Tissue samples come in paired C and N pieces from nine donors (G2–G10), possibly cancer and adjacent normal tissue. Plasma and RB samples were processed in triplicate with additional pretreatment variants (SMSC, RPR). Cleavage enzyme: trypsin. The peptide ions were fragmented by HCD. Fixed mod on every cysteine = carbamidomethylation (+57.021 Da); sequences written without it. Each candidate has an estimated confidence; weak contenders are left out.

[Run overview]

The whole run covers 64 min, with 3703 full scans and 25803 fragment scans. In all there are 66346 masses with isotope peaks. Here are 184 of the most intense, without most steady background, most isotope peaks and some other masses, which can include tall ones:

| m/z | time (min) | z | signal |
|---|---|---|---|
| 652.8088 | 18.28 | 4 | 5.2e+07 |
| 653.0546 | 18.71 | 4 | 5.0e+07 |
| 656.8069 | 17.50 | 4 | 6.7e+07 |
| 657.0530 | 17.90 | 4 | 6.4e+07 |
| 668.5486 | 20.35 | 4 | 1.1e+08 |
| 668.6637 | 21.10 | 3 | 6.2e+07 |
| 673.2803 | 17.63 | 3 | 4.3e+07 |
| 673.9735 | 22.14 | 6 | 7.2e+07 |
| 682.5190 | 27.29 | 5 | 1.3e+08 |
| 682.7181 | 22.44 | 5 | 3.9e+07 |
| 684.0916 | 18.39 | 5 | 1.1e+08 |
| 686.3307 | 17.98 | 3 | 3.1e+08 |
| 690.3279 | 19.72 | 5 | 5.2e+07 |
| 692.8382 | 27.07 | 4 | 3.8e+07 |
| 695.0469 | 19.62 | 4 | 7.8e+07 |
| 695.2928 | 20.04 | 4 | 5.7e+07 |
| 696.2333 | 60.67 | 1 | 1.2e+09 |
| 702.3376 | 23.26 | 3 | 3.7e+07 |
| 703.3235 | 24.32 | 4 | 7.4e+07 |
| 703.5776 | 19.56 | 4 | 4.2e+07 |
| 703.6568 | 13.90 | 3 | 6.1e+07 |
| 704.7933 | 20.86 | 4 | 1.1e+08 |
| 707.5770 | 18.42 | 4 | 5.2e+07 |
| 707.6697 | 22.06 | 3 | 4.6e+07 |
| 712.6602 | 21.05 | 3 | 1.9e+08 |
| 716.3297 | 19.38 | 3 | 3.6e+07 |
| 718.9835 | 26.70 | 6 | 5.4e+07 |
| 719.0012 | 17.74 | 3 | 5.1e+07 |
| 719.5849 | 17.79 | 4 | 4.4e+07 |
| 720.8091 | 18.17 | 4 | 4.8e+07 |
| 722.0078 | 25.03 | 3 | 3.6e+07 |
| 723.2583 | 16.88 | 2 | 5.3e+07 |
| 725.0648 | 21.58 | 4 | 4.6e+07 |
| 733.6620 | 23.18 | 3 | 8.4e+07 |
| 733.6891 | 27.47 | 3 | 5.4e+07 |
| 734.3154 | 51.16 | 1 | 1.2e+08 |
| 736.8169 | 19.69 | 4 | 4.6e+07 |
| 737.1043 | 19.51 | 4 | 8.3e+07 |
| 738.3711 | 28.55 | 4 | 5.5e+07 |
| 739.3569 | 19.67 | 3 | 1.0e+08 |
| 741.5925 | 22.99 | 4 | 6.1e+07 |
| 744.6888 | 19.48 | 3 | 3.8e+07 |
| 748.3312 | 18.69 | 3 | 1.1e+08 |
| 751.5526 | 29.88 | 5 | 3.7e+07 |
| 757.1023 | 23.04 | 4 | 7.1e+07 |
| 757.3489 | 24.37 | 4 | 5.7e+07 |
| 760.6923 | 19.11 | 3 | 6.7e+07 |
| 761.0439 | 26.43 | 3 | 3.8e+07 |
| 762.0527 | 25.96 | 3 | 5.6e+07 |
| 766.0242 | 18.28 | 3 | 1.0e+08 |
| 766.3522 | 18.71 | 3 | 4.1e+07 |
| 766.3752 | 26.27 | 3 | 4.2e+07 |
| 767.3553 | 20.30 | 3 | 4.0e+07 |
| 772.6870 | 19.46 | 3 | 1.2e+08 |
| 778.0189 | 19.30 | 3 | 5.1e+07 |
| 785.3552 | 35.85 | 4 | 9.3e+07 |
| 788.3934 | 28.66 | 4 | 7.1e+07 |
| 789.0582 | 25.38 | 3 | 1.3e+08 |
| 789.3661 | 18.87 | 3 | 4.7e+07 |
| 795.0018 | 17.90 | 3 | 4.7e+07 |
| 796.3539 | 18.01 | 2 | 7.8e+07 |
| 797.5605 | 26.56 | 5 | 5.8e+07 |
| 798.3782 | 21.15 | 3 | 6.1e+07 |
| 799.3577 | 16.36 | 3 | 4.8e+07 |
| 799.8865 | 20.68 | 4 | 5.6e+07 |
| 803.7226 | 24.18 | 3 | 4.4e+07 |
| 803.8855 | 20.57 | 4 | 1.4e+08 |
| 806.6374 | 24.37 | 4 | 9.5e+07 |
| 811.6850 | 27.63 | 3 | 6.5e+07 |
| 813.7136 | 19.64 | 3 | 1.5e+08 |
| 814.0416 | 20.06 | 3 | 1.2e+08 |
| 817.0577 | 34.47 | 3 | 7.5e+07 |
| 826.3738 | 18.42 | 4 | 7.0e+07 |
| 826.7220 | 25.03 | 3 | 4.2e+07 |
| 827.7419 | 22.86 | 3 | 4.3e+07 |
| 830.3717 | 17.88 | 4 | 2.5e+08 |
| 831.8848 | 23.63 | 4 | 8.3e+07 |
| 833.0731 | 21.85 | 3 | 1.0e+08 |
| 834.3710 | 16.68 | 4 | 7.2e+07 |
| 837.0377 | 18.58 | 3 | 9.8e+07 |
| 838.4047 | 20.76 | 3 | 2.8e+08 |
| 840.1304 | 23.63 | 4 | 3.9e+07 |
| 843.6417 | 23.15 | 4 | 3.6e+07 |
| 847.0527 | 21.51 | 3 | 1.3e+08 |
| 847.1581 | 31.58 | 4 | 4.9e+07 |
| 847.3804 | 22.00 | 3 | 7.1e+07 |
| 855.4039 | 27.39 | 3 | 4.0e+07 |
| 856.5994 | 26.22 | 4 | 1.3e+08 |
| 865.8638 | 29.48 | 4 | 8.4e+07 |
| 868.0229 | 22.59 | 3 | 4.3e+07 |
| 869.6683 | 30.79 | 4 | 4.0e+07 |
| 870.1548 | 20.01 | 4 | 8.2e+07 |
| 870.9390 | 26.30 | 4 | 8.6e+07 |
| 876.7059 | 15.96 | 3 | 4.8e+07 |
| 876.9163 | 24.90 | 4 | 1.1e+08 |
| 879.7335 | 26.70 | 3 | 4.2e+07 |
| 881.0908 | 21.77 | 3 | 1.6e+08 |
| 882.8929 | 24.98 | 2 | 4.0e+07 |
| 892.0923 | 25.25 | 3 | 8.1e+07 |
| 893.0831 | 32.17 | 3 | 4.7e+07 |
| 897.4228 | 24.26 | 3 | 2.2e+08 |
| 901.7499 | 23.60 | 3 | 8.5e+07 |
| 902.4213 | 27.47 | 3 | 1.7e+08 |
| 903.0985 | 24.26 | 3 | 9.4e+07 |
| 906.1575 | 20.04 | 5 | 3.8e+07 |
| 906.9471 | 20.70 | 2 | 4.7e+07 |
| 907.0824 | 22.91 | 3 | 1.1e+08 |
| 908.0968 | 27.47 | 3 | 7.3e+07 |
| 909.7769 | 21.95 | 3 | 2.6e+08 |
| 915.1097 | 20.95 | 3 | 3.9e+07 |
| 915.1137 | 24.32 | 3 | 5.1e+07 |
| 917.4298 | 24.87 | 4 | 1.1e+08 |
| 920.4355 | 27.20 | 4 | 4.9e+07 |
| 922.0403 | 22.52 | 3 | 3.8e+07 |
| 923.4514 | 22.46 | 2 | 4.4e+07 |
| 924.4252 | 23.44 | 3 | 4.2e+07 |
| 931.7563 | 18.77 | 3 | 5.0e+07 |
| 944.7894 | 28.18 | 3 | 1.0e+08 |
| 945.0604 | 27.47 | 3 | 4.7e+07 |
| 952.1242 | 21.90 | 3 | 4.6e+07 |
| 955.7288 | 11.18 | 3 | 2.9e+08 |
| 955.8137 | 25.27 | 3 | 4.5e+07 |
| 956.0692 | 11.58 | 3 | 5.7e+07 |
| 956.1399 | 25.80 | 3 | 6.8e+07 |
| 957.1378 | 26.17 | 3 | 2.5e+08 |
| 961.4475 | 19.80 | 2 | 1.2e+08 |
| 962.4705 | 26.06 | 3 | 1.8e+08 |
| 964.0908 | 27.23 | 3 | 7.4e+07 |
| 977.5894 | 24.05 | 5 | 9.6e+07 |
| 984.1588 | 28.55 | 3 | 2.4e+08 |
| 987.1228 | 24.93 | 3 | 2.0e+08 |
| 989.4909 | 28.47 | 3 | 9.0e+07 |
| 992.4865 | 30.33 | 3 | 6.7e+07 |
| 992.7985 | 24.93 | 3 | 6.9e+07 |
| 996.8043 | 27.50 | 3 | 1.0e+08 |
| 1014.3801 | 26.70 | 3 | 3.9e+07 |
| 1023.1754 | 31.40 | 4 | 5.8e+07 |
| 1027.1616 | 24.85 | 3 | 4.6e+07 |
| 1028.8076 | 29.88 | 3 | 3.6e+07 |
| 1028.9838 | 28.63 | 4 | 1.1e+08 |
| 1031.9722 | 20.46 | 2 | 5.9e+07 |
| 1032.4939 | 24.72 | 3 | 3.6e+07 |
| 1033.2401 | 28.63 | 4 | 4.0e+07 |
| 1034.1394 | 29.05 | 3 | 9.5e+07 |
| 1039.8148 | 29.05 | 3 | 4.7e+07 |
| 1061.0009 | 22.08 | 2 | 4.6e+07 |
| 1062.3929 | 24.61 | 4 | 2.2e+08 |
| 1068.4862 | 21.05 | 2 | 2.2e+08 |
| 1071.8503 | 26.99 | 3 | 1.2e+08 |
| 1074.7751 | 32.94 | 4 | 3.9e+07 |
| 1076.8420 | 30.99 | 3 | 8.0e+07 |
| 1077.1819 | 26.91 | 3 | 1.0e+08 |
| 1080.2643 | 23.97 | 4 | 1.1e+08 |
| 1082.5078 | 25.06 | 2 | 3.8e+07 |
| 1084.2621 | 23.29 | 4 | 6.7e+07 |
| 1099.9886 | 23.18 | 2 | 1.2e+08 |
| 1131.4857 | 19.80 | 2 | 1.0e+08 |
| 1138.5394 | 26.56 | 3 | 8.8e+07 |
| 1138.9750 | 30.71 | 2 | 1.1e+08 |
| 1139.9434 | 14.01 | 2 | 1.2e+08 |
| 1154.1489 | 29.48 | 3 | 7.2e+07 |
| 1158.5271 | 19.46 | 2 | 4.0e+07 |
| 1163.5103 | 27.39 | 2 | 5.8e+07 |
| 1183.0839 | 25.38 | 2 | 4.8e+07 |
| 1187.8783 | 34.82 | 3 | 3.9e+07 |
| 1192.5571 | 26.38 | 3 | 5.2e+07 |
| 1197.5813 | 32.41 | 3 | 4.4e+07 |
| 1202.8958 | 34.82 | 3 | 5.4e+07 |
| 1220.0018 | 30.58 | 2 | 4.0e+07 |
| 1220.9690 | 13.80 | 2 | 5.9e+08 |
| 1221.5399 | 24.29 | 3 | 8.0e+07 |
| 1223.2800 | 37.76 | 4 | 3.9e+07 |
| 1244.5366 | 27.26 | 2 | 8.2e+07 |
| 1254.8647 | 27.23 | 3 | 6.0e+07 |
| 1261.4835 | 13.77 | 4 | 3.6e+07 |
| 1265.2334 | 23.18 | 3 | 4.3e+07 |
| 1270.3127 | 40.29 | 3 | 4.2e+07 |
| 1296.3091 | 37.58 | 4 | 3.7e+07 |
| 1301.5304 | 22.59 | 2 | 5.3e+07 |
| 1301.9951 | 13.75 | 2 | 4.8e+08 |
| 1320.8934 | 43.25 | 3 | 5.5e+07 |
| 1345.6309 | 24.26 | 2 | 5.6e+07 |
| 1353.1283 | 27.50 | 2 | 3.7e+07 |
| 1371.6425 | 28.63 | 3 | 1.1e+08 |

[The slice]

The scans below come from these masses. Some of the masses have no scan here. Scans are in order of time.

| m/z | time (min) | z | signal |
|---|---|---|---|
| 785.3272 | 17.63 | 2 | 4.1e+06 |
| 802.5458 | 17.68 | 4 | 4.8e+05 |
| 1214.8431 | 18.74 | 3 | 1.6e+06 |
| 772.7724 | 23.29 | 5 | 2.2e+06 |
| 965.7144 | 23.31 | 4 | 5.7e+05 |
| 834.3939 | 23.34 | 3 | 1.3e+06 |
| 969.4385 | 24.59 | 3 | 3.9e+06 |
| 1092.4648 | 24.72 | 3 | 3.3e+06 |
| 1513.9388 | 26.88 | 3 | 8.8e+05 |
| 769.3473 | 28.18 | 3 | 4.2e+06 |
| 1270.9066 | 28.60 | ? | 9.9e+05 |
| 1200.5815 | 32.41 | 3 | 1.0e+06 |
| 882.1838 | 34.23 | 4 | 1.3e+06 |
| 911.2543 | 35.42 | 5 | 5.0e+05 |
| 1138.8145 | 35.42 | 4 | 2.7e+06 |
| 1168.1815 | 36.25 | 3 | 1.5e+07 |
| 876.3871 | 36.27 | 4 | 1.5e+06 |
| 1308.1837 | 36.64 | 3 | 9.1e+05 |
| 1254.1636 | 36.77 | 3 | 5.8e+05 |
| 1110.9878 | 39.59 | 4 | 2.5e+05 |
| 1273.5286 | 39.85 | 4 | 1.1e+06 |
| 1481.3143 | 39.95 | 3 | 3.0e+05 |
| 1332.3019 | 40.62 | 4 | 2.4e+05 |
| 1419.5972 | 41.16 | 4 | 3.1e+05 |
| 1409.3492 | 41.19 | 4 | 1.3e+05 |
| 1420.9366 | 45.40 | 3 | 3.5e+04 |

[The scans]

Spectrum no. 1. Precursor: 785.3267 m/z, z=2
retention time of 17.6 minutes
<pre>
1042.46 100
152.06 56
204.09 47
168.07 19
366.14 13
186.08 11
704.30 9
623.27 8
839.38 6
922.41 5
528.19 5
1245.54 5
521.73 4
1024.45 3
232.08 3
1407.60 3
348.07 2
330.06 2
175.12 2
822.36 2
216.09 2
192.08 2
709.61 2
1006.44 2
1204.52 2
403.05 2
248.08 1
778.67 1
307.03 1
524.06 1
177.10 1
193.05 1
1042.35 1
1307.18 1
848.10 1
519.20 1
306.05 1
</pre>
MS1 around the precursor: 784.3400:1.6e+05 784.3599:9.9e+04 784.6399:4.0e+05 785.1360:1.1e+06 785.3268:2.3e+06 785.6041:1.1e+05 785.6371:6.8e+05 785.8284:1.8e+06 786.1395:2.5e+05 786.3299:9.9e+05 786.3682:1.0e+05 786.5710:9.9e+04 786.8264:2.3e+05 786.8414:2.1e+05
Peaks accounted for: no assignments
Best hit: none found

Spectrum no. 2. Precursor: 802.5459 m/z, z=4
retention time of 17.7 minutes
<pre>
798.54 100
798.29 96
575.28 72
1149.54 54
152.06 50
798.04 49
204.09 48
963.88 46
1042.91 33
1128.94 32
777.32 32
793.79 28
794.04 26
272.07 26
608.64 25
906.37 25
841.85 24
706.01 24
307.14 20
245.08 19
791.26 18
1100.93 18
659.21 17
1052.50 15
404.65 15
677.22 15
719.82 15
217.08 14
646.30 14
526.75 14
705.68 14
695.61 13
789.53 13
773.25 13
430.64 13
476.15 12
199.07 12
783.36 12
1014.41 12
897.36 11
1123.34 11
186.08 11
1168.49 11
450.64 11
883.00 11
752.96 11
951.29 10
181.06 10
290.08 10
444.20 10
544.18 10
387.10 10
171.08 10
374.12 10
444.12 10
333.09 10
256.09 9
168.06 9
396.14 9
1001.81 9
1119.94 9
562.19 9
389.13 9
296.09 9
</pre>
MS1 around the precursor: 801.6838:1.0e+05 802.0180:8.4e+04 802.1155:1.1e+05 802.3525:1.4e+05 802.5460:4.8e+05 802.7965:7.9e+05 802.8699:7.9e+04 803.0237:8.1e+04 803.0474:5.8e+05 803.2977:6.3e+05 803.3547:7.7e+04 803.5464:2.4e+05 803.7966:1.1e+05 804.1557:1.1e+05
Peaks accounted for: 307.14 y2 +CK | 444.20 y3 +H | 646.30 y5 +TT | 783.36 y6 +H | 1052.50 y9 +PTA | 526.75 y9 2+ | 1149.54 y10 +P | 575.28 y10 2+ | 719.82 y12 2+ +CE | 777.32 y13 2+ +D | 841.85 y14 2+ +E | 906.37 y15 2+ +E | 963.88 y16 2+ +D | 1014.41 y17 2+ +T | 1042.91 y18 2+ +G | 695.61 y18 3+ | 1128.94 y20 2+ +GD | 752.96 y20 3+ | 562.19 b5 | 677.22 b6 +D | 791.26 b7 +N | 951.29 b8 +C | 1123.34 b10 +GD | 897.36 y15-H2O 2+ | 1119.94 y20-H2O 2+ | 272.07 b2-NH3 | 387.10 b3-NH3 | 444.12 b4-NH3 | 544.18 b5-H2O | 659.21 b6-H2O | 773.25 b7-H2O | 798.04 parent-H2O 4+ | 798.29 parent-NH3 4+ | 199.07 internal TD-H2O | 217.08 internal TD | 245.08 internal DE | 290.08 internal CE | 333.09 internal CDG | 374.12 internal DEE | 389.13 internal DGTD | 798.54 parent-NH3 4+ isotope
Best hit: QCDGTDNCGDGTDEEDCEPPTAHTTHCK (low, 60%); or QCDGTDNCGDGTDEEDCEPPTAQNPHCK (low, 40%)

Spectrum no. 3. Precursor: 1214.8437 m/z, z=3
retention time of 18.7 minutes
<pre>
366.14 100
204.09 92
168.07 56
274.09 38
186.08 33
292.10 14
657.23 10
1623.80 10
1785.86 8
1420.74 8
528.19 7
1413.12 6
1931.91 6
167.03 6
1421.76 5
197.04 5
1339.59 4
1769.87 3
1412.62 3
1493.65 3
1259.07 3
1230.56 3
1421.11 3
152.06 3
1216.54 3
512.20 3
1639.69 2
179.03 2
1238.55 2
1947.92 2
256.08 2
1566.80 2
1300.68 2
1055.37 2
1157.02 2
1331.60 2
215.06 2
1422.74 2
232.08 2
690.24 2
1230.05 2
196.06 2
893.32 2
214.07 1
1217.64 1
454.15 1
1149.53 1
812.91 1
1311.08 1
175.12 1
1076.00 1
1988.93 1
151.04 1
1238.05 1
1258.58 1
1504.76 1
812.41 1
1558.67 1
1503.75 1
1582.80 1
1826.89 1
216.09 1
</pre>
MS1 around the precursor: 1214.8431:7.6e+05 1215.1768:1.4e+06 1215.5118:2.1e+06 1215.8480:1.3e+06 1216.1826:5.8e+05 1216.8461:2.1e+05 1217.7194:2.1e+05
Peaks accounted for: no assignments
Best hit: no peptide assigned

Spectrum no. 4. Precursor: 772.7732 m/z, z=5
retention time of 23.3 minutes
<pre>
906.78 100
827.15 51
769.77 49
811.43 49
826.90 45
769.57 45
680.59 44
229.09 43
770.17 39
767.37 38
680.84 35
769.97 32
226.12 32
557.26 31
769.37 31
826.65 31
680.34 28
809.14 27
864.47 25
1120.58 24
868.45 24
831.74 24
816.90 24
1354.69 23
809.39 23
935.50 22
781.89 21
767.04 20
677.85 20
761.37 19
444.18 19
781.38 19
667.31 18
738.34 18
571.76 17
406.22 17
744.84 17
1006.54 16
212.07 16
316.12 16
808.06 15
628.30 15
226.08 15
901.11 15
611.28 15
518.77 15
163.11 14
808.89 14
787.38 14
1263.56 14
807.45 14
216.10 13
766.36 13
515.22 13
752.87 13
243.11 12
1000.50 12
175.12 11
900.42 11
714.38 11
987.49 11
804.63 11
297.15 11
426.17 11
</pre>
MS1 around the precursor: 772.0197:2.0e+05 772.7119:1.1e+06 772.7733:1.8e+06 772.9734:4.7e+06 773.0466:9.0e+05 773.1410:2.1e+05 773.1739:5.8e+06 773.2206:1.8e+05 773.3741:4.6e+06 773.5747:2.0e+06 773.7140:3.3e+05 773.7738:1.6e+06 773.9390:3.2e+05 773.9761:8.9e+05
Peaks accounted for: 175.12 y1 +R | 807.45 y7 | 864.47 y8 +G | 935.50 y9 +A | 1006.54 y10 +A | 1120.58 y11 +N | 1354.69 y13 +PH | 677.85 y13 2+ | 808.06 y24 3+ | 831.74 y25 3+ +A | 906.78 y27 3+ +PQ | 987.49 y29 3+ +NQ | 229.09 b2 +NN | 316.12 b3 +S | 444.18 b4 +Q | 557.26 b5 +I | 628.30 b6 +A | 900.42 b9 +SGQ | 826.90 y16-H2O 2+ | 212.07 b2-NH3 | 426.17 b4-H2O | 611.28 b6-NH3 | 769.37 parent-NH3 5+ | 216.10 internal ASG | 226.12 internal AGP | 297.15 internal PQA | 769.57 parent-NH3 5+ isotope | 769.77 parent-NH3 5+ 2nd isotope | 769.97 parent-NH3 5+ 3rd isotope
Best hit: NNSQIASGQNQPQAAAGSHQLSMGQPHNAAGPSPHTLR (high, 90%)

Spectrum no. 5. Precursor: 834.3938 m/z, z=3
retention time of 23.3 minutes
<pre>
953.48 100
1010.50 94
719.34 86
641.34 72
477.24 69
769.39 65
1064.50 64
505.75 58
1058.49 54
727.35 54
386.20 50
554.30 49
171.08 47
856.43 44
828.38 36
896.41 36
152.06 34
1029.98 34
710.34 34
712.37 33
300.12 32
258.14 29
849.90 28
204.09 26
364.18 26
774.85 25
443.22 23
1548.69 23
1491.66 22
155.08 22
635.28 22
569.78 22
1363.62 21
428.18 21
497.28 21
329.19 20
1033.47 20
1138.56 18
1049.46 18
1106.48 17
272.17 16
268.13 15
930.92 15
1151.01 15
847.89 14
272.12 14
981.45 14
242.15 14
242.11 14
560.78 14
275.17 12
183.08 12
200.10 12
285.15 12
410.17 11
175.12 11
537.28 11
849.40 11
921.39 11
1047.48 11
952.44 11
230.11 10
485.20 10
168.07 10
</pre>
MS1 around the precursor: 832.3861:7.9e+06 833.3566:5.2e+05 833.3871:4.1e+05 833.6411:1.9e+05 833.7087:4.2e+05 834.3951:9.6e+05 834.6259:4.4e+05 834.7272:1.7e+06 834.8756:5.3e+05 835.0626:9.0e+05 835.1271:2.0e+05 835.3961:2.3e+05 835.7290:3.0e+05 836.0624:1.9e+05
Peaks accounted for: no assignments
Best hit: unassigned

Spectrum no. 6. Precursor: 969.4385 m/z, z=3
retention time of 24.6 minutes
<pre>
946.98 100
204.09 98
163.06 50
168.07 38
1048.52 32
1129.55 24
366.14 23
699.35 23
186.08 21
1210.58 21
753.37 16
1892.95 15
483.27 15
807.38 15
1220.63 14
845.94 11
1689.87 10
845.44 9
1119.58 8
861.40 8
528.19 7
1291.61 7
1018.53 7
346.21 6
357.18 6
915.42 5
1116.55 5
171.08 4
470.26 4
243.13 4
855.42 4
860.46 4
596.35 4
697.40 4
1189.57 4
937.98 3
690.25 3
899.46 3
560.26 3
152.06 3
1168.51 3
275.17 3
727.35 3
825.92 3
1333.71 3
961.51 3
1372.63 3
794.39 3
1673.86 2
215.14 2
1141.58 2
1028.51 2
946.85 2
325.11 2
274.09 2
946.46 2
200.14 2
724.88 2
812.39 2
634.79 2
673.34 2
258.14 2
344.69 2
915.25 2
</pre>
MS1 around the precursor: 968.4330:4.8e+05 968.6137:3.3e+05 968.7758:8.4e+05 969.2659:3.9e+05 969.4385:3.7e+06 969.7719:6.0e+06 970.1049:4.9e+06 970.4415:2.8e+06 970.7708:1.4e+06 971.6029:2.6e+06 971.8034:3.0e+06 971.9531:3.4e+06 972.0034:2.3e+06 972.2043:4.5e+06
Peaks accounted for: 275.17 y2 +QK | 346.21 y3 +A | 483.27 y4 +H | 596.35 y5 +I | 697.40 y6 +T | 860.46 y7 +Y | 961.51 y8 +T | 1018.53 y9 +G | 1119.58 y10 +T | 1220.63 y11 +T | 1333.71 y12 +I | 243.13 b2 +LE | 357.18 b3 +N | 470.26 b4 +I | 258.14 y2-NH3 | 699.35 b13-H2O 2+ | 215.14 a2 | 168.07 HexNAc-2H2O oxonium | 186.08 HexNAc-H2O oxonium | 204.09 HexNAc oxonium | 366.14 HexHexNAc oxonium | 528.19 Hex2HexNAc oxonium | 753.37 Y3 3+ | 807.38 Y4 3+ | 845.44 Y0 2+ | 861.40 Y5 3+ | 946.98 Y1 2+ | 1048.52 Y2 2+ | 1129.55 Y3 2+ | 1210.58 Y4 2+ | 1291.61 Y5 2+ | 1689.87 Y0 | 1892.95 Y1 | 845.94 Y0 2+ isotope
Best hit: LEN(HexNAc2Hex5)ITTGTYTIHAQK (high, 90%)

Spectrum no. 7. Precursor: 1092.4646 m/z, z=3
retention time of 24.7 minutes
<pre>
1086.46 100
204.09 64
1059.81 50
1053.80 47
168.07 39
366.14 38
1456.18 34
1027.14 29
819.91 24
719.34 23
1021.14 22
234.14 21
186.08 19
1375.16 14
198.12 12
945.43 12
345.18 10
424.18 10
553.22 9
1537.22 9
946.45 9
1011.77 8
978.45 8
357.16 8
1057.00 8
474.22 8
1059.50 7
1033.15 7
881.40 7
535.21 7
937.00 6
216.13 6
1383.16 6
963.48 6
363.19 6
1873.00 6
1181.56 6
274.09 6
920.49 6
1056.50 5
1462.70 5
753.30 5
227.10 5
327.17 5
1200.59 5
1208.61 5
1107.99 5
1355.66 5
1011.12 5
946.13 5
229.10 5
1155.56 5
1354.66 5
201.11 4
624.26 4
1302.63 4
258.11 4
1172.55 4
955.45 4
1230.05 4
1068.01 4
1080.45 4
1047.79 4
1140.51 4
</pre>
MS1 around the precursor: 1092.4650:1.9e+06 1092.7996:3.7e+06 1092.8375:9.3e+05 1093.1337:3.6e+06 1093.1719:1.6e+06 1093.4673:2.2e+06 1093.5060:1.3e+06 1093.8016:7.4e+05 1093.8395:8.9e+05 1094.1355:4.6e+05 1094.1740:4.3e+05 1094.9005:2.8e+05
Peaks accounted for: 234.14 y2 +SK | 363.19 y3 +E | 719.34 y6 +PMQ | 945.43 y8 +PE | 1354.66 y12 | 819.91 y15 2+ +GAR | 963.48 y18 2+ +ATD | 1056.50 y20 2+ +GE | 216.13 y2-H2O | 345.18 y3-H2O | 474.22 y4-NH3 | 1230.05 b23-H3PO4 2+ | 1059.81 parent-H3PO4 3+ | 1086.46 parent-H2O 3+ | 258.11 internal GEA | 357.16 internal PMQ | 1057.00 y20 2+ isotope | 1355.66 y12 isotope
Best hit: EDS(ph)KEAEKS(ph)GEATDGARPQALPEPMQESK (moderate, 75%)

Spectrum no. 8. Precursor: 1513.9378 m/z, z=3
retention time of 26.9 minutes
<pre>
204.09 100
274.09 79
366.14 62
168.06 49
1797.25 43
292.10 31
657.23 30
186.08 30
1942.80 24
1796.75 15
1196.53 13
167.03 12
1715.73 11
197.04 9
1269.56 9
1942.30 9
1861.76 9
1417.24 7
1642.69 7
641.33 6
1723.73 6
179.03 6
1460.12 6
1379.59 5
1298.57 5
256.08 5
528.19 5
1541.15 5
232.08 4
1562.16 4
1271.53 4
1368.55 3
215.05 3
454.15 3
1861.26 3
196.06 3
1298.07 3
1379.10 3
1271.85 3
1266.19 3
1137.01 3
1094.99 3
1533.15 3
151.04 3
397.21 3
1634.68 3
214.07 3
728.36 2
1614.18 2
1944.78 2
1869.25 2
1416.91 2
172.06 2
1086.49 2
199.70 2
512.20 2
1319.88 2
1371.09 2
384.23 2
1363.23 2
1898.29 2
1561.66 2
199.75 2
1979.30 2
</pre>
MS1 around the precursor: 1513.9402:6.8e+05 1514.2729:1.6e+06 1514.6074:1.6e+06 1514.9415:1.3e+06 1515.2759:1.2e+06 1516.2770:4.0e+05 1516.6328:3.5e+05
Peaks accounted for: 397.21 y3 +SYK | 728.36 y6 +SPF | 384.23 b3 +LRN | 1086.49 b9 | 168.06 HexNAc-2H2O oxonium | 186.08 HexNAc-H2O oxonium | 204.09 HexNAc oxonium | 274.09 NeuAc-H2O oxonium | 292.10 NeuAc oxonium | 366.14 HexHexNAc oxonium | 512.20 HexHexNAcFuc oxonium | 528.19 Hex2HexNAc oxonium | 657.23 HexHexNAcNeuAc oxonium | 1094.99 Y0 2+ | 1196.53 Y1 2+ | 1269.56 Y1+Fuc 2+ | 1298.07 Y2 2+ | 1371.09 Y2+Fuc 2+ | 1379.10 Y3 2+ | 1460.12 Y4 2+ | 1541.15 Y5 2+ | 1298.57 Y2 2+ isotope | 1379.59 Y3 2+ isotope
Best hit: LRNPCTSEQN(HexNAc4Hex5Fuc1NeuAc2)CTSPFSYK (high, 90%)

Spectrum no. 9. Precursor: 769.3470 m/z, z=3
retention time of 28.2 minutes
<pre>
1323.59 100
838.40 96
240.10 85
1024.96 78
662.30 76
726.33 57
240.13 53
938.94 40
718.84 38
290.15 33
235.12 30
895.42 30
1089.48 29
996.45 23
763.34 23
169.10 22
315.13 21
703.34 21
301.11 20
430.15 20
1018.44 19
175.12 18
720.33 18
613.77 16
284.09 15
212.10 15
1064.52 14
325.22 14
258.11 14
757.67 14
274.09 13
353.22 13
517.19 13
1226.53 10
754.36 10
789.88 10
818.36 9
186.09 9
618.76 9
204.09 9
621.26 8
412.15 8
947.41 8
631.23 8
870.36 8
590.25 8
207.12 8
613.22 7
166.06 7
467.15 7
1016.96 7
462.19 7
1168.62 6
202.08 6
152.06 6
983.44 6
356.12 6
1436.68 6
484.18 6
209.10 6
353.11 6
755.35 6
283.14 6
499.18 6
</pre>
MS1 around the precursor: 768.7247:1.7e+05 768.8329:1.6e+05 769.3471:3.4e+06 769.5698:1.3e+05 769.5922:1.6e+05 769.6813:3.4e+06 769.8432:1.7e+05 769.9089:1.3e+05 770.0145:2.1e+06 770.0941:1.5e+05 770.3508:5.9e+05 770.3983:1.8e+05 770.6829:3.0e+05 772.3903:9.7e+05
Peaks accounted for: 175.12 y1 +R | 290.15 y2 +D | 462.19 y4 +GD | 590.25 y5 +Q | 703.34 y6 +I | 818.36 y7 +D | 947.41 y8 +E | 1018.44 y9 +A | 1089.48 y10 +A | 1226.53 y11 +H | 613.77 y11 2+ | 1323.59 y12 +P | 662.30 y12 2+ | 1436.68 y13 +I | 718.84 y13 2+ | 754.36 y14 2+ +A | 789.88 y15 2+ +A | 838.40 y16 2+ +P | 895.42 y17 2+ +N | 938.94 y18 2+ +S | 996.45 y19 2+ +D | 1024.96 y20 2+ +G | 726.33 y21 3+ +Q | 258.11 b2 +(ac)-SQ | 315.13 b3 +G | 430.15 b4 +D | 517.19 b5 +S | 631.23 b6 +N | 870.36 b9 +PAA | 983.44 b10 +I | 240.10 b2-H2O | 412.15 b4-H2O | 499.18 b5-H2O | 613.22 b6-H2O | 763.34 parent-H2O 3+ | 169.10 internal PA | 186.09 internal QG | 202.08 internal SN | 207.12 internal PH-CO | 209.10 internal HA | 212.10 internal NP | 235.12 internal PH | 240.13 internal PAA | 283.14 internal NPA | 301.11 internal QGD | 353.22 internal PAAI | 621.26 internal PHAAED
Best hit: (ac)-SQGDSNPAAIPHAAEDIQGDDR (very high, 99%)

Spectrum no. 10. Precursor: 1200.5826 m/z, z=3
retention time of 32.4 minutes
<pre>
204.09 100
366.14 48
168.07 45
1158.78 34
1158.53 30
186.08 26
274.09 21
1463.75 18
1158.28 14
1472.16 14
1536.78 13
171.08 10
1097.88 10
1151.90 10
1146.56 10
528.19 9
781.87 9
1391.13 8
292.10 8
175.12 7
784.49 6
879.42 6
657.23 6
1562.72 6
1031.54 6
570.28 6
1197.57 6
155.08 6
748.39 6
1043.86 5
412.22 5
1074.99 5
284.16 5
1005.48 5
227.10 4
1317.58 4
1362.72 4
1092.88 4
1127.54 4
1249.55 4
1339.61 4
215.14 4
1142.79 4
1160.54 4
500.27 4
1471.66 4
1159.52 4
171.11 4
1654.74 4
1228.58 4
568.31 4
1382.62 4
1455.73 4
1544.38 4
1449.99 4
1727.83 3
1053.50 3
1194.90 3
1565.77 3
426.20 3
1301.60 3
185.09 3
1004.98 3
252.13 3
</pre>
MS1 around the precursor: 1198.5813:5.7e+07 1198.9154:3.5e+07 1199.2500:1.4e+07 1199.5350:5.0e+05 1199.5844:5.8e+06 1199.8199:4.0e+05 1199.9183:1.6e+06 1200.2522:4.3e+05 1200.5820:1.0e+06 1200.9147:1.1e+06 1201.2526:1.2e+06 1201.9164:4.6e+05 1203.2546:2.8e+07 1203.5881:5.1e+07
Peaks accounted for: no assignments
Best hit: no reliable match

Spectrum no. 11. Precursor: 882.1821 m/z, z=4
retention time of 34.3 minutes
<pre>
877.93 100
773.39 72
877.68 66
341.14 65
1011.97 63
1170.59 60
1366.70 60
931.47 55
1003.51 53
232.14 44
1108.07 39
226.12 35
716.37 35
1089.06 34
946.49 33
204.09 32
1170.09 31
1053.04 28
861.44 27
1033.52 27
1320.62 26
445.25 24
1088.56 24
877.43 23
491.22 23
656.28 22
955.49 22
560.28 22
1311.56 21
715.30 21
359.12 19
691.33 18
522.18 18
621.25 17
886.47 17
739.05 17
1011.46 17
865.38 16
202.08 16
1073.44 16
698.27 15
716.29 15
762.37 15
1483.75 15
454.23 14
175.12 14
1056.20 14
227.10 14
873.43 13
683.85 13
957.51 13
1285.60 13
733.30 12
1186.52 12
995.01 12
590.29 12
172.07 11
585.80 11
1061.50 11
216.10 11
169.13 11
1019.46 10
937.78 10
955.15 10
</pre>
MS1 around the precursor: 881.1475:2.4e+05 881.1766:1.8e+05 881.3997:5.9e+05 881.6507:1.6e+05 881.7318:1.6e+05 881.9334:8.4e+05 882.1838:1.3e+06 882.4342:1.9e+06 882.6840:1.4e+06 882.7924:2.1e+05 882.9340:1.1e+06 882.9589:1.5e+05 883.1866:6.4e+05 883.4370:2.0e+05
Peaks accounted for: 175.12 y1 +R | 445.25 y4 +GNV | 560.28 y5 +D | 716.37 y7 +GV | 773.39 y8 +G | 886.47 y9 +I | 957.51 y10 +A | 1483.75 y16 | 1108.07 y23 2+ | 739.05 y23 3+ | 865.38 b7 | 1019.46 b9 +PG | 1311.56 b11 +YE | 656.28 b11 2+ | 1320.62 b25 2+ | 1061.50 b19-H2O 2+ | 877.68 parent-H2O 4+ | 877.93 parent-NH3 4+
Best hit: KCFSIDNPGYEPEVVAVHPGGDTVAIGGVDGNVR (high, 90%)
Probably co-isolated: SNGTNTSAPQDIYAVNGIAFHPVHGTLATVGSDGR (4+, m/z 881.93): 202.08 b2 | 232.14 y2 | 491.22 y5 | 590.29 y6 | 691.33 y7 | 733.30 b8 | 762.37 y8 | 1033.52 y11 | 1073.44 b11 | 1186.52 b12 | 1366.70 y14

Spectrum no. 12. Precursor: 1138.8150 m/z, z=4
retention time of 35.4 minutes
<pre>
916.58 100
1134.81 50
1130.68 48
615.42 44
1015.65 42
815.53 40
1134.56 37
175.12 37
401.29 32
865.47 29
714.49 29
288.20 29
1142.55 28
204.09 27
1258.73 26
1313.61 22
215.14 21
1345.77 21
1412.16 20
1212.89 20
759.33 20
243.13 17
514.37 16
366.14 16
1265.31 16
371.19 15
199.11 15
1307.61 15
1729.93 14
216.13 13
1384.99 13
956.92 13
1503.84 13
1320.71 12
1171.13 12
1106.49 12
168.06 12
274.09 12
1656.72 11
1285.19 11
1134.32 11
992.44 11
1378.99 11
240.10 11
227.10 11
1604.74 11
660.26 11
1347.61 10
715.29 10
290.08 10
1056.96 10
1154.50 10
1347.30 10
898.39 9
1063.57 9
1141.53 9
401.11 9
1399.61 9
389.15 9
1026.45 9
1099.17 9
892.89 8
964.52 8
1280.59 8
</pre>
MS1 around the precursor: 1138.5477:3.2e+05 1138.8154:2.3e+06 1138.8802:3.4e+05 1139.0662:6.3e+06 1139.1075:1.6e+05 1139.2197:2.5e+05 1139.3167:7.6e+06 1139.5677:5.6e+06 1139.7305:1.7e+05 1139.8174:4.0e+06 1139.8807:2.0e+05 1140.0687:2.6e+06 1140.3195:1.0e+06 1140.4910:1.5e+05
Peaks accounted for: 175.12 y1 +R | 288.20 y2 +L | 401.29 y3 +L | 514.37 y4 +L | 615.42 y5 +T | 714.49 y6 +V | 815.53 y7 +T | 916.58 y8 +T | 1015.65 y9 +V | 1130.68 y10 +D | 1258.73 y11 +Q | 1345.77 y12 +S | 1503.84 y14 +GT | 1729.93 y16 +PE | 865.47 y16 2+ | 964.52 y18 2+ +PT | 1063.57 y20 2+ +PT | 1171.13 y22 2+ +SK | 1285.19 y24 2+ +EV | 1320.71 y25 2+ +A | 1265.31 y34 3+ | 243.13 b2 +LE | 371.19 b3 +Q | 660.26 b5 +CE | 759.33 b6 +V | 1141.53 b9 +PER | 1399.61 b11 +EE | 1656.72 b13 +QE | 892.89 b14 2+ +Q | 956.92 b15 2+ +Q | 992.44 b16 2+ +A | 1056.96 b17 2+ +E | 1106.49 b18 2+ +V | 1412.16 b24 2+ | 1212.89 b32 3+ | 215.14 a2 | 1134.32 parent-H2O 4+ | 1134.56 parent-NH3 4+ | 199.11 internal PT | 216.13 internal SK | 227.10 internal PE | 290.08 internal CE | 389.15 internal CEV | 1134.81 parent-NH3 4+ isotope
Best hit: LEQCEVPEREEQEQQAEVSKPTPTPEGTSQDVTTVTLLLR (very high, 99%)

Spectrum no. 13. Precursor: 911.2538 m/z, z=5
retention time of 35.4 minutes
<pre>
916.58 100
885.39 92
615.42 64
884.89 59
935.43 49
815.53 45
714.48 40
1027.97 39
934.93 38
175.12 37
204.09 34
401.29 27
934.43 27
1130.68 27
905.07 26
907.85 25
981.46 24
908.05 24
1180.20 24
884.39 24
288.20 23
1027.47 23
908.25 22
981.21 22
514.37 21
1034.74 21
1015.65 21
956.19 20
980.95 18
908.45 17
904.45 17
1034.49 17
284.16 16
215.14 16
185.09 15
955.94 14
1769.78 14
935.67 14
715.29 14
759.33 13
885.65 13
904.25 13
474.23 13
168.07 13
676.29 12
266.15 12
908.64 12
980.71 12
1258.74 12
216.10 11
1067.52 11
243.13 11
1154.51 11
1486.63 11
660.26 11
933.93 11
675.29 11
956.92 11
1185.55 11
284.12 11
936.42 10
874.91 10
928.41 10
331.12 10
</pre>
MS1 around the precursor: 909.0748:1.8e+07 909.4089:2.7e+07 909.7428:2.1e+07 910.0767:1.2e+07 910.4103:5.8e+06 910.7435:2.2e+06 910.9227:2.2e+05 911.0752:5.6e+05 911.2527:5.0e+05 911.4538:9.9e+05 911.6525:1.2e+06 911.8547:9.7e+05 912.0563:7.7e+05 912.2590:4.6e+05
Same neutral mass as scan 12, in a different charge state and at about the same time. The peaks in common include that scan's y4, y5, y6, y7, y8, y9, y10 and y11.
Peaks accounted for: 175.12 y1 +R | 288.20 y2 +L | 401.29 y3 +L | 514.37 y4 +L | 615.42 y5 +T | 714.48 y6 +V | 815.53 y7 +T | 916.58 y8 +T | 1015.65 y9 +V | 1130.68 y10 +D | 1258.74 y11 +Q | 243.13 b2 +LE | 660.26 b5 +QCE | 759.33 b6 +V | 956.92 b15 2+ | 215.14 a2 | 907.85 parent-NH3 5+ | 284.12 internal PEG | 331.12 internal SQD | 908.05 parent-NH3 5+ isotope | 908.25 parent-NH3 5+ 2nd isotope | 908.45 parent-NH3 5+ 3rd isotope
Best hit: LEQCEVPEREEQEQQAEVSKPTPTPEGTSQDVTTVTLLLR (high, 90%)

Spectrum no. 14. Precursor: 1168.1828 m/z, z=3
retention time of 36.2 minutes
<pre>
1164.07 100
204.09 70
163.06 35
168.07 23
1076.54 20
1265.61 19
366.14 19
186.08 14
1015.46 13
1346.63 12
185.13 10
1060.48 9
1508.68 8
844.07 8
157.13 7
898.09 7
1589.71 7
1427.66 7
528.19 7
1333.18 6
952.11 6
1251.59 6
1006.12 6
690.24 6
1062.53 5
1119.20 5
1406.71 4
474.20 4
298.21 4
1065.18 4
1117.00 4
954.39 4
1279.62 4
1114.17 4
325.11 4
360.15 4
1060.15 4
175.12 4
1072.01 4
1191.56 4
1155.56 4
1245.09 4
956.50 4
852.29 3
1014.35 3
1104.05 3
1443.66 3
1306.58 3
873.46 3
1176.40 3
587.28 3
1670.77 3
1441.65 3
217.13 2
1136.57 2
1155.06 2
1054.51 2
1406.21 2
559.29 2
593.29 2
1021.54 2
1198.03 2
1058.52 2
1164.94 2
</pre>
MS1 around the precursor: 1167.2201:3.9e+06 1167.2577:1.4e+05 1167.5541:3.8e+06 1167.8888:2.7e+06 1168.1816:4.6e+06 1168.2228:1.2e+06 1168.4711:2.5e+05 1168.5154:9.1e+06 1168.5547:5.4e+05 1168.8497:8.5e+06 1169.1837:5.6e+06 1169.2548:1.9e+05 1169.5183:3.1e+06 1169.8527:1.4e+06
Peaks accounted for: 175.12 y1 +R | 873.46 y7 | 185.13 b2 +AL | 298.21 b3 +L | 1021.54 b9 | 1136.57 b10 +D | 1251.59 b11 +D | 1508.68 b13 +PC | 157.13 a2 | 168.07 HexNAc-2H2O oxonium | 186.08 HexNAc-H2O oxonium | 204.09 HexNAc oxonium | 366.14 HexHexNAc oxonium | 528.19 Hex2HexNAc oxonium | 844.07 Y2 3+ | 898.09 Y3 3+ | 952.11 Y4 3+ | 1006.12 Y5 3+ | 1062.53 Y0 2+ | 1164.07 Y1 2+ | 1265.61 Y2 2+ | 1346.63 Y3 2+ | 1427.66 Y4 2+ | 360.15 internal PFD | 474.20 internal PFDN | 587.28 internal PFDNL
Best hit: ALLPFDNLHDDPCLLTN(HexNAc2Hex6)R (high, 90%)

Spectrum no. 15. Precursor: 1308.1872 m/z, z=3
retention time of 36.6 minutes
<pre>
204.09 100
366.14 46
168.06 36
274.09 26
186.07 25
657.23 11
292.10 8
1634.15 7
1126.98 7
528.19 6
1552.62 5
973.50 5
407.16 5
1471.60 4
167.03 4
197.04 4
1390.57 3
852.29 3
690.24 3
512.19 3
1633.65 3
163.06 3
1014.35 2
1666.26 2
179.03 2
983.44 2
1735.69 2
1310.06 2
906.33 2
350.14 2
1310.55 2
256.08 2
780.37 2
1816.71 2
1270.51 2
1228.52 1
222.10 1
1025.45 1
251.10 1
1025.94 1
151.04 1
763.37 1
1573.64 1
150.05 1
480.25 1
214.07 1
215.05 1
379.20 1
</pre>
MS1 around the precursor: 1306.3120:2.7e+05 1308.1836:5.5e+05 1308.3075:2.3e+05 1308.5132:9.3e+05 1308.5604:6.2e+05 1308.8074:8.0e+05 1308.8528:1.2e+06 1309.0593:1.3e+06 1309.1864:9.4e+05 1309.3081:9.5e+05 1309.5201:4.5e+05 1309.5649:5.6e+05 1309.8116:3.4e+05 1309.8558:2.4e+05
Peaks accounted for: no assignments
Best hit: no peptide assigned

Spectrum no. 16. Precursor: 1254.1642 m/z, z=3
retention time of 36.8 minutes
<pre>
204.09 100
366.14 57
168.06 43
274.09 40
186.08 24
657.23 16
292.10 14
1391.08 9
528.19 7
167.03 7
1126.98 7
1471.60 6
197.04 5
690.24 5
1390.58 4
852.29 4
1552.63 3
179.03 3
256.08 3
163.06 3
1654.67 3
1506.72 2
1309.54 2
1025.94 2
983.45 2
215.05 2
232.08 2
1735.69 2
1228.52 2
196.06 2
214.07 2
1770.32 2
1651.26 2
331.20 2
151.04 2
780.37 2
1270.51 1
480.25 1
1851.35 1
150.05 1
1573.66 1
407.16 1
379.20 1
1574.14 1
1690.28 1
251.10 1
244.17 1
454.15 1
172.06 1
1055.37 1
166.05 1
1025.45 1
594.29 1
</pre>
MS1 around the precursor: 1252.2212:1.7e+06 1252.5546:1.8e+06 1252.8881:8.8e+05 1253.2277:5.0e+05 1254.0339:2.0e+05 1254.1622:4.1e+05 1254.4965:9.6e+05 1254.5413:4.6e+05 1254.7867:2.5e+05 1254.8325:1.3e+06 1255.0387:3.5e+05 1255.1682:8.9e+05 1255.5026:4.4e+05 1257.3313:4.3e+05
Peaks accounted for: 379.20 y3 +TMK | 480.25 y4 +T | 594.29 y5 +N | 780.37 y6 +W | 1270.51 b11 | 1552.63 b13-H2O | 1654.67 b14-NH3 | 251.10 a2 | 168.06 HexNAc-2H2O oxonium | 186.08 HexNAc-H2O oxonium | 204.09 HexNAc oxonium | 274.09 NeuAc-H2O oxonium | 292.10 NeuAc oxonium | 366.14 HexHexNAc oxonium | 528.19 Hex2HexNAc oxonium | 657.23 HexHexNAcNeuAc oxonium | 1126.98 Y1 2+ | 1228.52 Y2 2+ | 1309.54 Y3 2+ | 1390.58 Y4 2+ | 1471.60 Y5 2+ | 1391.08 Y4 2+ isotope
Best hit: DYGSQEDFTQVWN(HexNAc3Hex5NeuAc1)TTMK (high, 90%)

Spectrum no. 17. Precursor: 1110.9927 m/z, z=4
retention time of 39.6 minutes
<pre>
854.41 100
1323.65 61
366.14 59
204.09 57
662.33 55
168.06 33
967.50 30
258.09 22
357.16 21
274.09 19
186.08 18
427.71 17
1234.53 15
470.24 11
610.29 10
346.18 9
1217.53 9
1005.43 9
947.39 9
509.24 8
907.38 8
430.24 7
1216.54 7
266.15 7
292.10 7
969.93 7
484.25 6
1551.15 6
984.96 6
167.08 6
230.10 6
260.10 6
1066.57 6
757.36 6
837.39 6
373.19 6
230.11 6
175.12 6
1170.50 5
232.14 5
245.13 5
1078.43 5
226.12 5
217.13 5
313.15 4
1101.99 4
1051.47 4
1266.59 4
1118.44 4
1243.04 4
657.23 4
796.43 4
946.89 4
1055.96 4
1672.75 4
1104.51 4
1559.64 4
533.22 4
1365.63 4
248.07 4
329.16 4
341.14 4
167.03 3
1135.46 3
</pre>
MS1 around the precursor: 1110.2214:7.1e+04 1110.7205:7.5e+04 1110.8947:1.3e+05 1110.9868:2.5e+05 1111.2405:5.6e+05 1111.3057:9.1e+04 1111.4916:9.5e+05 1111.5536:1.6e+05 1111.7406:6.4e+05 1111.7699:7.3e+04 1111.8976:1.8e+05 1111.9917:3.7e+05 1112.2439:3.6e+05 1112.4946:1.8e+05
Peaks accounted for: 175.12 y1 +R | 232.14 y2 +G | 346.18 y3 +N | 509.24 y4 +Y | 610.29 y5 +T | 757.36 y6 +F | 854.41 y7 +P | 427.71 y7 2+ | 967.50 y8 +L | 484.25 y8 2+ | 1066.57 y9 +V | 1323.65 y11 +PC | 662.33 y11 2+ | 969.93 y18 2+ | 1051.47 y19 2+ +Y | 1101.99 y20 2+ +T | 1216.54 y22 2+ +TQ | 260.10 b2 +QM | 373.19 b3 +L | 533.22 b4 +C | 907.38 b7 +TCL | 1078.43 b9 +GN | 1135.46 b10 +G | 1234.53 b11 +V | 837.39 y7-NH3 | 1118.44 b10-NH3 | 217.13 internal PF-CO | 230.10 internal PC-CO | 230.11 internal TQ | 245.13 internal PF | 248.07 internal SC | 258.09 internal PC | 357.16 internal PCV | 470.24 internal PCVL
Best hit: QMLCTCLGNGVSCQETAVTQTYGGNSNGEPCVLPFTYNGR (very high, 99%)

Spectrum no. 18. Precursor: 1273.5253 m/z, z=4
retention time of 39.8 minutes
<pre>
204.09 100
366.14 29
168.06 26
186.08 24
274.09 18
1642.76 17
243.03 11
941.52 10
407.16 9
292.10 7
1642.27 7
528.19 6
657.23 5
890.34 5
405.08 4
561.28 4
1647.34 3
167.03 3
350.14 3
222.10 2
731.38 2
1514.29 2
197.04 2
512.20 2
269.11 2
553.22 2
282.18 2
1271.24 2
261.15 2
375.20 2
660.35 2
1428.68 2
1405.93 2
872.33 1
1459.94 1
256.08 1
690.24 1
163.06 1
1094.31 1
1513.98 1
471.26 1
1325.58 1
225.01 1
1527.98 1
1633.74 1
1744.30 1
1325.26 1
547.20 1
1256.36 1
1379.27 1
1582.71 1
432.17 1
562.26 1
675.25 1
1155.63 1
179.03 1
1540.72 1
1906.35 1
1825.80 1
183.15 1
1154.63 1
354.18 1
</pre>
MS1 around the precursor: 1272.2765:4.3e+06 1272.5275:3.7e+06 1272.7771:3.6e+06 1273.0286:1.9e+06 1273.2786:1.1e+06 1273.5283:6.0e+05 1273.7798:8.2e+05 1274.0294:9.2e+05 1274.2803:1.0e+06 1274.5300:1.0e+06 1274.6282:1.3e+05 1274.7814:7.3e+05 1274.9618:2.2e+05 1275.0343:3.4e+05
Peaks accounted for: 261.15 y3 +GGK | 375.20 y4 +N | 561.28 y5 +W | 660.35 y6 +V | 731.38 y7 +A | 941.52 y9 +PI | 471.26 y9 2+ | 1154.63 y11 +NV | 269.11 b2 +MH | 432.17 b3 +Y | 547.20 b4 +D | 675.25 b5 +Q | 890.34 b7 +SQ | 872.33 b7-H2O | 168.06 HexNAc-2H2O oxonium | 186.08 HexNAc-H2O oxonium | 204.09 HexNAc oxonium | 366.14 HexHexNAc oxonium | 512.20 HexHexNAcFuc oxonium | 528.19 Hex2HexNAc oxonium | 1540.72 Y0 2+ | 1642.27 Y1 2+ | 282.18 internal PIA | 1155.63 y11 isotope | 1642.76 Y1 2+ isotope
Best hit: MHYDQSQPPYYNVTAMNVPIAVWNGGK with an N-glycan of about 2011 Da, composition not settled (high, 90%)

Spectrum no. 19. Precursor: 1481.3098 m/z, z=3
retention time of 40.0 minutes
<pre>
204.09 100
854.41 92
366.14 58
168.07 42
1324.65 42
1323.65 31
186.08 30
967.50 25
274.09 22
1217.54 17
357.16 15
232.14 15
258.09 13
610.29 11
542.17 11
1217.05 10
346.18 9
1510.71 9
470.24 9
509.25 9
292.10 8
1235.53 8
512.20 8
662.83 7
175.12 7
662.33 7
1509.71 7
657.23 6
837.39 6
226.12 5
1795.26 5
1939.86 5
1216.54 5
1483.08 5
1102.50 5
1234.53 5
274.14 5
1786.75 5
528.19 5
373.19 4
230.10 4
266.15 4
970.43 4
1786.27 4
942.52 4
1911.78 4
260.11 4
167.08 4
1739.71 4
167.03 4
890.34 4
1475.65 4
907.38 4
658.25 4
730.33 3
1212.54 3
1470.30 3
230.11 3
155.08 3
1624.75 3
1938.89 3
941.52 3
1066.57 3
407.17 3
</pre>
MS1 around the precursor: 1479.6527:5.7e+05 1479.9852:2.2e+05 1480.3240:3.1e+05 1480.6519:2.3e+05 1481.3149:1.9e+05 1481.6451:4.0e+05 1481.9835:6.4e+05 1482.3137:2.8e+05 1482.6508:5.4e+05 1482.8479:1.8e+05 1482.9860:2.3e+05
Relative to scan 17, the neutral mass is about 0.97 Da heavier. Shared peaks include scan 17's y3, y4, y5, y7, y8, y9, y11 and y11 2+. Moved by the same mass, divided by the ion's charge: scan 17's y18 2+ to 970.43, y22 2+ to 1217.05.
Peaks accounted for: 175.12 y1 +R | 232.14 y2 +G | 346.18 y3 +N | 509.25 y4 +Y | 610.29 y5 +T | 854.41 y7 +PF | 967.50 y8 +L | 1066.57 y9 +V | 1323.65 y11 +PC | 662.33 y11 2+ | 1509.71 y13 +GE | 1624.75 y14 +N(deam) | 1939.86 y18 | 970.43 y18 2+ | 1217.05 y22 2+ | 260.11 b2 +QM | 373.19 b3 +L | 907.38 b7 | 1234.53 b11 | 837.39 y7-NH3 | 1475.65 parent-NH3 3+ | 357.16 internal PCV | 470.24 internal PCVL | 662.83 y11 2+ isotope | 1217.54 y22 2+ isotope | 1324.65 y11 isotope | 1510.71 y13 isotope
Best hit: QMLCTCLGNGVSCQETAVTQTYGGNSN(deam)GEPCVLPFTYNGR (moderate, 80%)

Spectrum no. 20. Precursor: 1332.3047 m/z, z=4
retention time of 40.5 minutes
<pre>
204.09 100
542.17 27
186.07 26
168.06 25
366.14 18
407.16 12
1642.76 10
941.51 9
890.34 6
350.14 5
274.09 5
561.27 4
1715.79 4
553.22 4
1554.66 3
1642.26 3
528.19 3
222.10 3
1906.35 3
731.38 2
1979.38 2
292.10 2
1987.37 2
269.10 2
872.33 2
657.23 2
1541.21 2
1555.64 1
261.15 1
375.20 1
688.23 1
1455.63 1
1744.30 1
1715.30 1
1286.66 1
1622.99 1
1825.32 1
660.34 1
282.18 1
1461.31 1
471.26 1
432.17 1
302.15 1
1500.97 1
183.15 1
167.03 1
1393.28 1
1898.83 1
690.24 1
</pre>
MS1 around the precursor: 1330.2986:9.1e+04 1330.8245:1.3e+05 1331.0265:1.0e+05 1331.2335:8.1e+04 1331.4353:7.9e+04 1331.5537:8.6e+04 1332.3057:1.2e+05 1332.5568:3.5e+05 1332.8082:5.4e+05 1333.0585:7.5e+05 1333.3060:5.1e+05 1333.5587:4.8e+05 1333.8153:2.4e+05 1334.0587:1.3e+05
Peaks accounted for: no assignments
Best hit: not identified

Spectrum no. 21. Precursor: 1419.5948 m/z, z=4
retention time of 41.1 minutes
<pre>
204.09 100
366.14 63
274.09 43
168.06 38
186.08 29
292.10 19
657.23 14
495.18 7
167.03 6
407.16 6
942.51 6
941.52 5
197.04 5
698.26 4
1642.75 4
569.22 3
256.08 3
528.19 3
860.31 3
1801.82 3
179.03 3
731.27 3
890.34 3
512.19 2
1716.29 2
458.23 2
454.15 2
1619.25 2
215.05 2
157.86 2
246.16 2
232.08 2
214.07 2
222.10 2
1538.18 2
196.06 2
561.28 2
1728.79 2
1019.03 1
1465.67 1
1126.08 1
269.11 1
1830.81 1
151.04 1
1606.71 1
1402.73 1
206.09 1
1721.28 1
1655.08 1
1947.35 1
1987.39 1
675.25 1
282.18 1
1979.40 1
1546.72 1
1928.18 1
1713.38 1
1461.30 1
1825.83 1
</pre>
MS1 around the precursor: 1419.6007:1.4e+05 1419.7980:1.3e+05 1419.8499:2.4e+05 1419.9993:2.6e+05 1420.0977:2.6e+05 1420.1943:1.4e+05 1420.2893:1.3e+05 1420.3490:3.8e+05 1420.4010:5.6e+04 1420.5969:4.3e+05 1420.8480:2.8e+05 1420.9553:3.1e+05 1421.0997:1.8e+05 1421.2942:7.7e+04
Peaks accounted for: no assignments
Best hit: unidentified

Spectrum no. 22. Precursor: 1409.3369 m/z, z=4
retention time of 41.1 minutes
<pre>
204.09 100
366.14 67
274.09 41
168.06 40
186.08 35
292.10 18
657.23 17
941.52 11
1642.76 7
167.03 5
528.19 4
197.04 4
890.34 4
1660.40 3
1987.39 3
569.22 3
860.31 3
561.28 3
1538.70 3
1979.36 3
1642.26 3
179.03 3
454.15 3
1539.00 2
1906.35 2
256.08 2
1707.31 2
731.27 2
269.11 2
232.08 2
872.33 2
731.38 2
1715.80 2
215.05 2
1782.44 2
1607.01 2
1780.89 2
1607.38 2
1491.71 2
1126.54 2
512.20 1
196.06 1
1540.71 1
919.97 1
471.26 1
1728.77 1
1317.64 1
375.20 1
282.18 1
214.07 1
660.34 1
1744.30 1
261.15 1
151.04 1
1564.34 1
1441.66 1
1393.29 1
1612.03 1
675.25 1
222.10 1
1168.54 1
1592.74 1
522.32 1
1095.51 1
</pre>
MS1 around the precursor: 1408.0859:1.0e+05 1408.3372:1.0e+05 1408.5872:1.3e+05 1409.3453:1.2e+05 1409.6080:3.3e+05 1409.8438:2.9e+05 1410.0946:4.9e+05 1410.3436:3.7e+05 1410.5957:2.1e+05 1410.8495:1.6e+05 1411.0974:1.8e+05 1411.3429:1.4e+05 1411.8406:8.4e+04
Peaks accounted for: 261.15 y3 +GGK | 375.20 y4 +N | 561.28 y5 +W | 660.34 y6 +V | 731.38 y7 +A | 941.52 y9 +PI | 471.26 y9 2+ | 269.11 b2 +MH | 675.25 b5 +YDQ | 890.34 b7 +SQ | 872.33 b7-H2O | 168.06 HexNAc-2H2O oxonium | 186.08 HexNAc-H2O oxonium | 204.09 HexNAc oxonium | 274.09 NeuAc-H2O oxonium | 292.10 NeuAc oxonium | 366.14 HexHexNAc oxonium | 512.20 HexHexNAcFuc oxonium | 528.19 Hex2HexNAc oxonium | 657.23 HexHexNAcNeuAc oxonium | 1540.71 Y0 2+ | 1642.26 Y1 2+ | 282.18 internal PIA | 1642.76 Y1 2+ isotope
Best hit: MHYDQSQPPYYN(HexNAc5Hex5Fuc1NeuAc2)VTAMNVPIAVWNGGK (high, 90%)

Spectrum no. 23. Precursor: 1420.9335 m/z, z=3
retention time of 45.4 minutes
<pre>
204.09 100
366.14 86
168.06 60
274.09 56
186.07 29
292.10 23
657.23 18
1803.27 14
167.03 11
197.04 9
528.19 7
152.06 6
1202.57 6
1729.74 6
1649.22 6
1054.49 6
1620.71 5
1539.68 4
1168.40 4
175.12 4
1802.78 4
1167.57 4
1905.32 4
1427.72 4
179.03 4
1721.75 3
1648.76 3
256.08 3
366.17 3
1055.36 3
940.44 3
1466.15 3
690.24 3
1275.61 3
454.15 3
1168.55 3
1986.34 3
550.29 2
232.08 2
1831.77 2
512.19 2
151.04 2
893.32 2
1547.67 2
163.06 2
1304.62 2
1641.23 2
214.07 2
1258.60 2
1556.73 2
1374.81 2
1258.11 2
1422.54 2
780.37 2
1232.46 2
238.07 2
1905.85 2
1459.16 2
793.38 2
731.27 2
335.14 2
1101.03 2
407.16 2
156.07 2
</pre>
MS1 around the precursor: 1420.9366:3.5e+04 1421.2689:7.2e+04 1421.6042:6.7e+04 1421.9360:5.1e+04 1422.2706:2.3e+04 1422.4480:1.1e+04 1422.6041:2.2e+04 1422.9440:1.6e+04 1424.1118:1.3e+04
Peaks accounted for: 175.12 y1 +R | 550.29 y4 +FID | 793.38 y6 +NE | 940.44 y7 +F | 1054.49 y8 +N | 1167.57 y9 +L | 1427.72 y11 +FL | 168.06 HexNAc-2H2O oxonium | 186.07 HexNAc-H2O oxonium | 204.09 HexNAc oxonium | 274.09 NeuAc-H2O oxonium | 292.10 NeuAc oxonium | 366.14 HexHexNAc oxonium | 512.19 HexHexNAcFuc oxonium | 528.19 Hex2HexNAc oxonium | 657.23 HexHexNAcNeuAc oxonium | 1101.03 Y0 2+ | 1202.57 Y1 2+ | 1466.15 Y4 2+
Best hit: ISDN(HexNAc4Hex5Fuc1NeuAc1)NTEFLLNFNEFIDR (high, 90%)

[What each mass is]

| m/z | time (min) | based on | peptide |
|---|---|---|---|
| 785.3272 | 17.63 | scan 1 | unlabelled |
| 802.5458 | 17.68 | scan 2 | QCDGTDNCGDGTDEEDCEPPTAHTTHCK (uncertain) |
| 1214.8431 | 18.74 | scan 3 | unlabelled |
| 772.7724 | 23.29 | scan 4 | NNSQIASGQNQPQAAAGSHQLSMGQPHNAAGPSPHTLR |
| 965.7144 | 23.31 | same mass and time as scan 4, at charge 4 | NNSQIASGQNQPQAAAGSHQLSMGQPHNAAGPSPHTLR |
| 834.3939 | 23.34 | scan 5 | unlabelled |
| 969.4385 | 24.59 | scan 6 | LEN(HexNAc2Hex5)ITTGTYTIHAQK |
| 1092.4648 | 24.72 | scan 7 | EDS(ph)KEAEKS(ph)GEATDGARPQALPEPMQESK (uncertain) |
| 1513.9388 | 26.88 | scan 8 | LRNPCTSEQN(HexNAc4Hex5Fuc1NeuAc2)CTSPFSYK |
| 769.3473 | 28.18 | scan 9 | (ac)-SQGDSNPAAIPHAAEDIQGDDR |
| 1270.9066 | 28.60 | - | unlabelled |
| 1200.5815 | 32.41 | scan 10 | unlabelled |
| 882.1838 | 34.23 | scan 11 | KCFSIDNPGYEPEVVAVHPGGDTVAIGGVDGNVR |
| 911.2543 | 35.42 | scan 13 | LEQCEVPEREEQEQQAEVSKPTPTPEGTSQDVTTVTLLLR |
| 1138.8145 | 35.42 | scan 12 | LEQCEVPEREEQEQQAEVSKPTPTPEGTSQDVTTVTLLLR |
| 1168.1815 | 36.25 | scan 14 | ALLPFDNLHDDPCLLTN(HexNAc2Hex6)R |
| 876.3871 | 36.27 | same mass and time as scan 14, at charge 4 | ALLPFDNLHDDPCLLTN(HexNAc2Hex6)R |
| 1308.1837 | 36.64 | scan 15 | unlabelled |
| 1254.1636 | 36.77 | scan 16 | DYGSQEDFTQVWN(HexNAc3Hex5NeuAc1)TTMK |
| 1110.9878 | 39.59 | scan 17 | QMLCTCLGNGVSCQETAVTQTYGGNSNGEPCVLPFTYNGR |
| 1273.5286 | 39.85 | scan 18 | MHYDQSQPPYYNVTAMNVPIAVWNGGK, glycosylated (about 2011 Da of glycan, composition uncertain) |
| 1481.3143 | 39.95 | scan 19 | QMLCTCLGNGVSCQETAVTQTYGGNSN(deam)GEPCVLPFTYNGR (uncertain) |
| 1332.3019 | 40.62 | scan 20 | unlabelled |
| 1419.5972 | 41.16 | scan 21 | unlabelled |
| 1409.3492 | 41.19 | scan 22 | MHYDQSQPPYYN(HexNAc5Hex5Fuc1NeuAc2)VTAMNVPIAVWNGGK |
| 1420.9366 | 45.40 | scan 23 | ISDN(HexNAc4Hex5Fuc1NeuAc1)NTEFLLNFNEFIDR |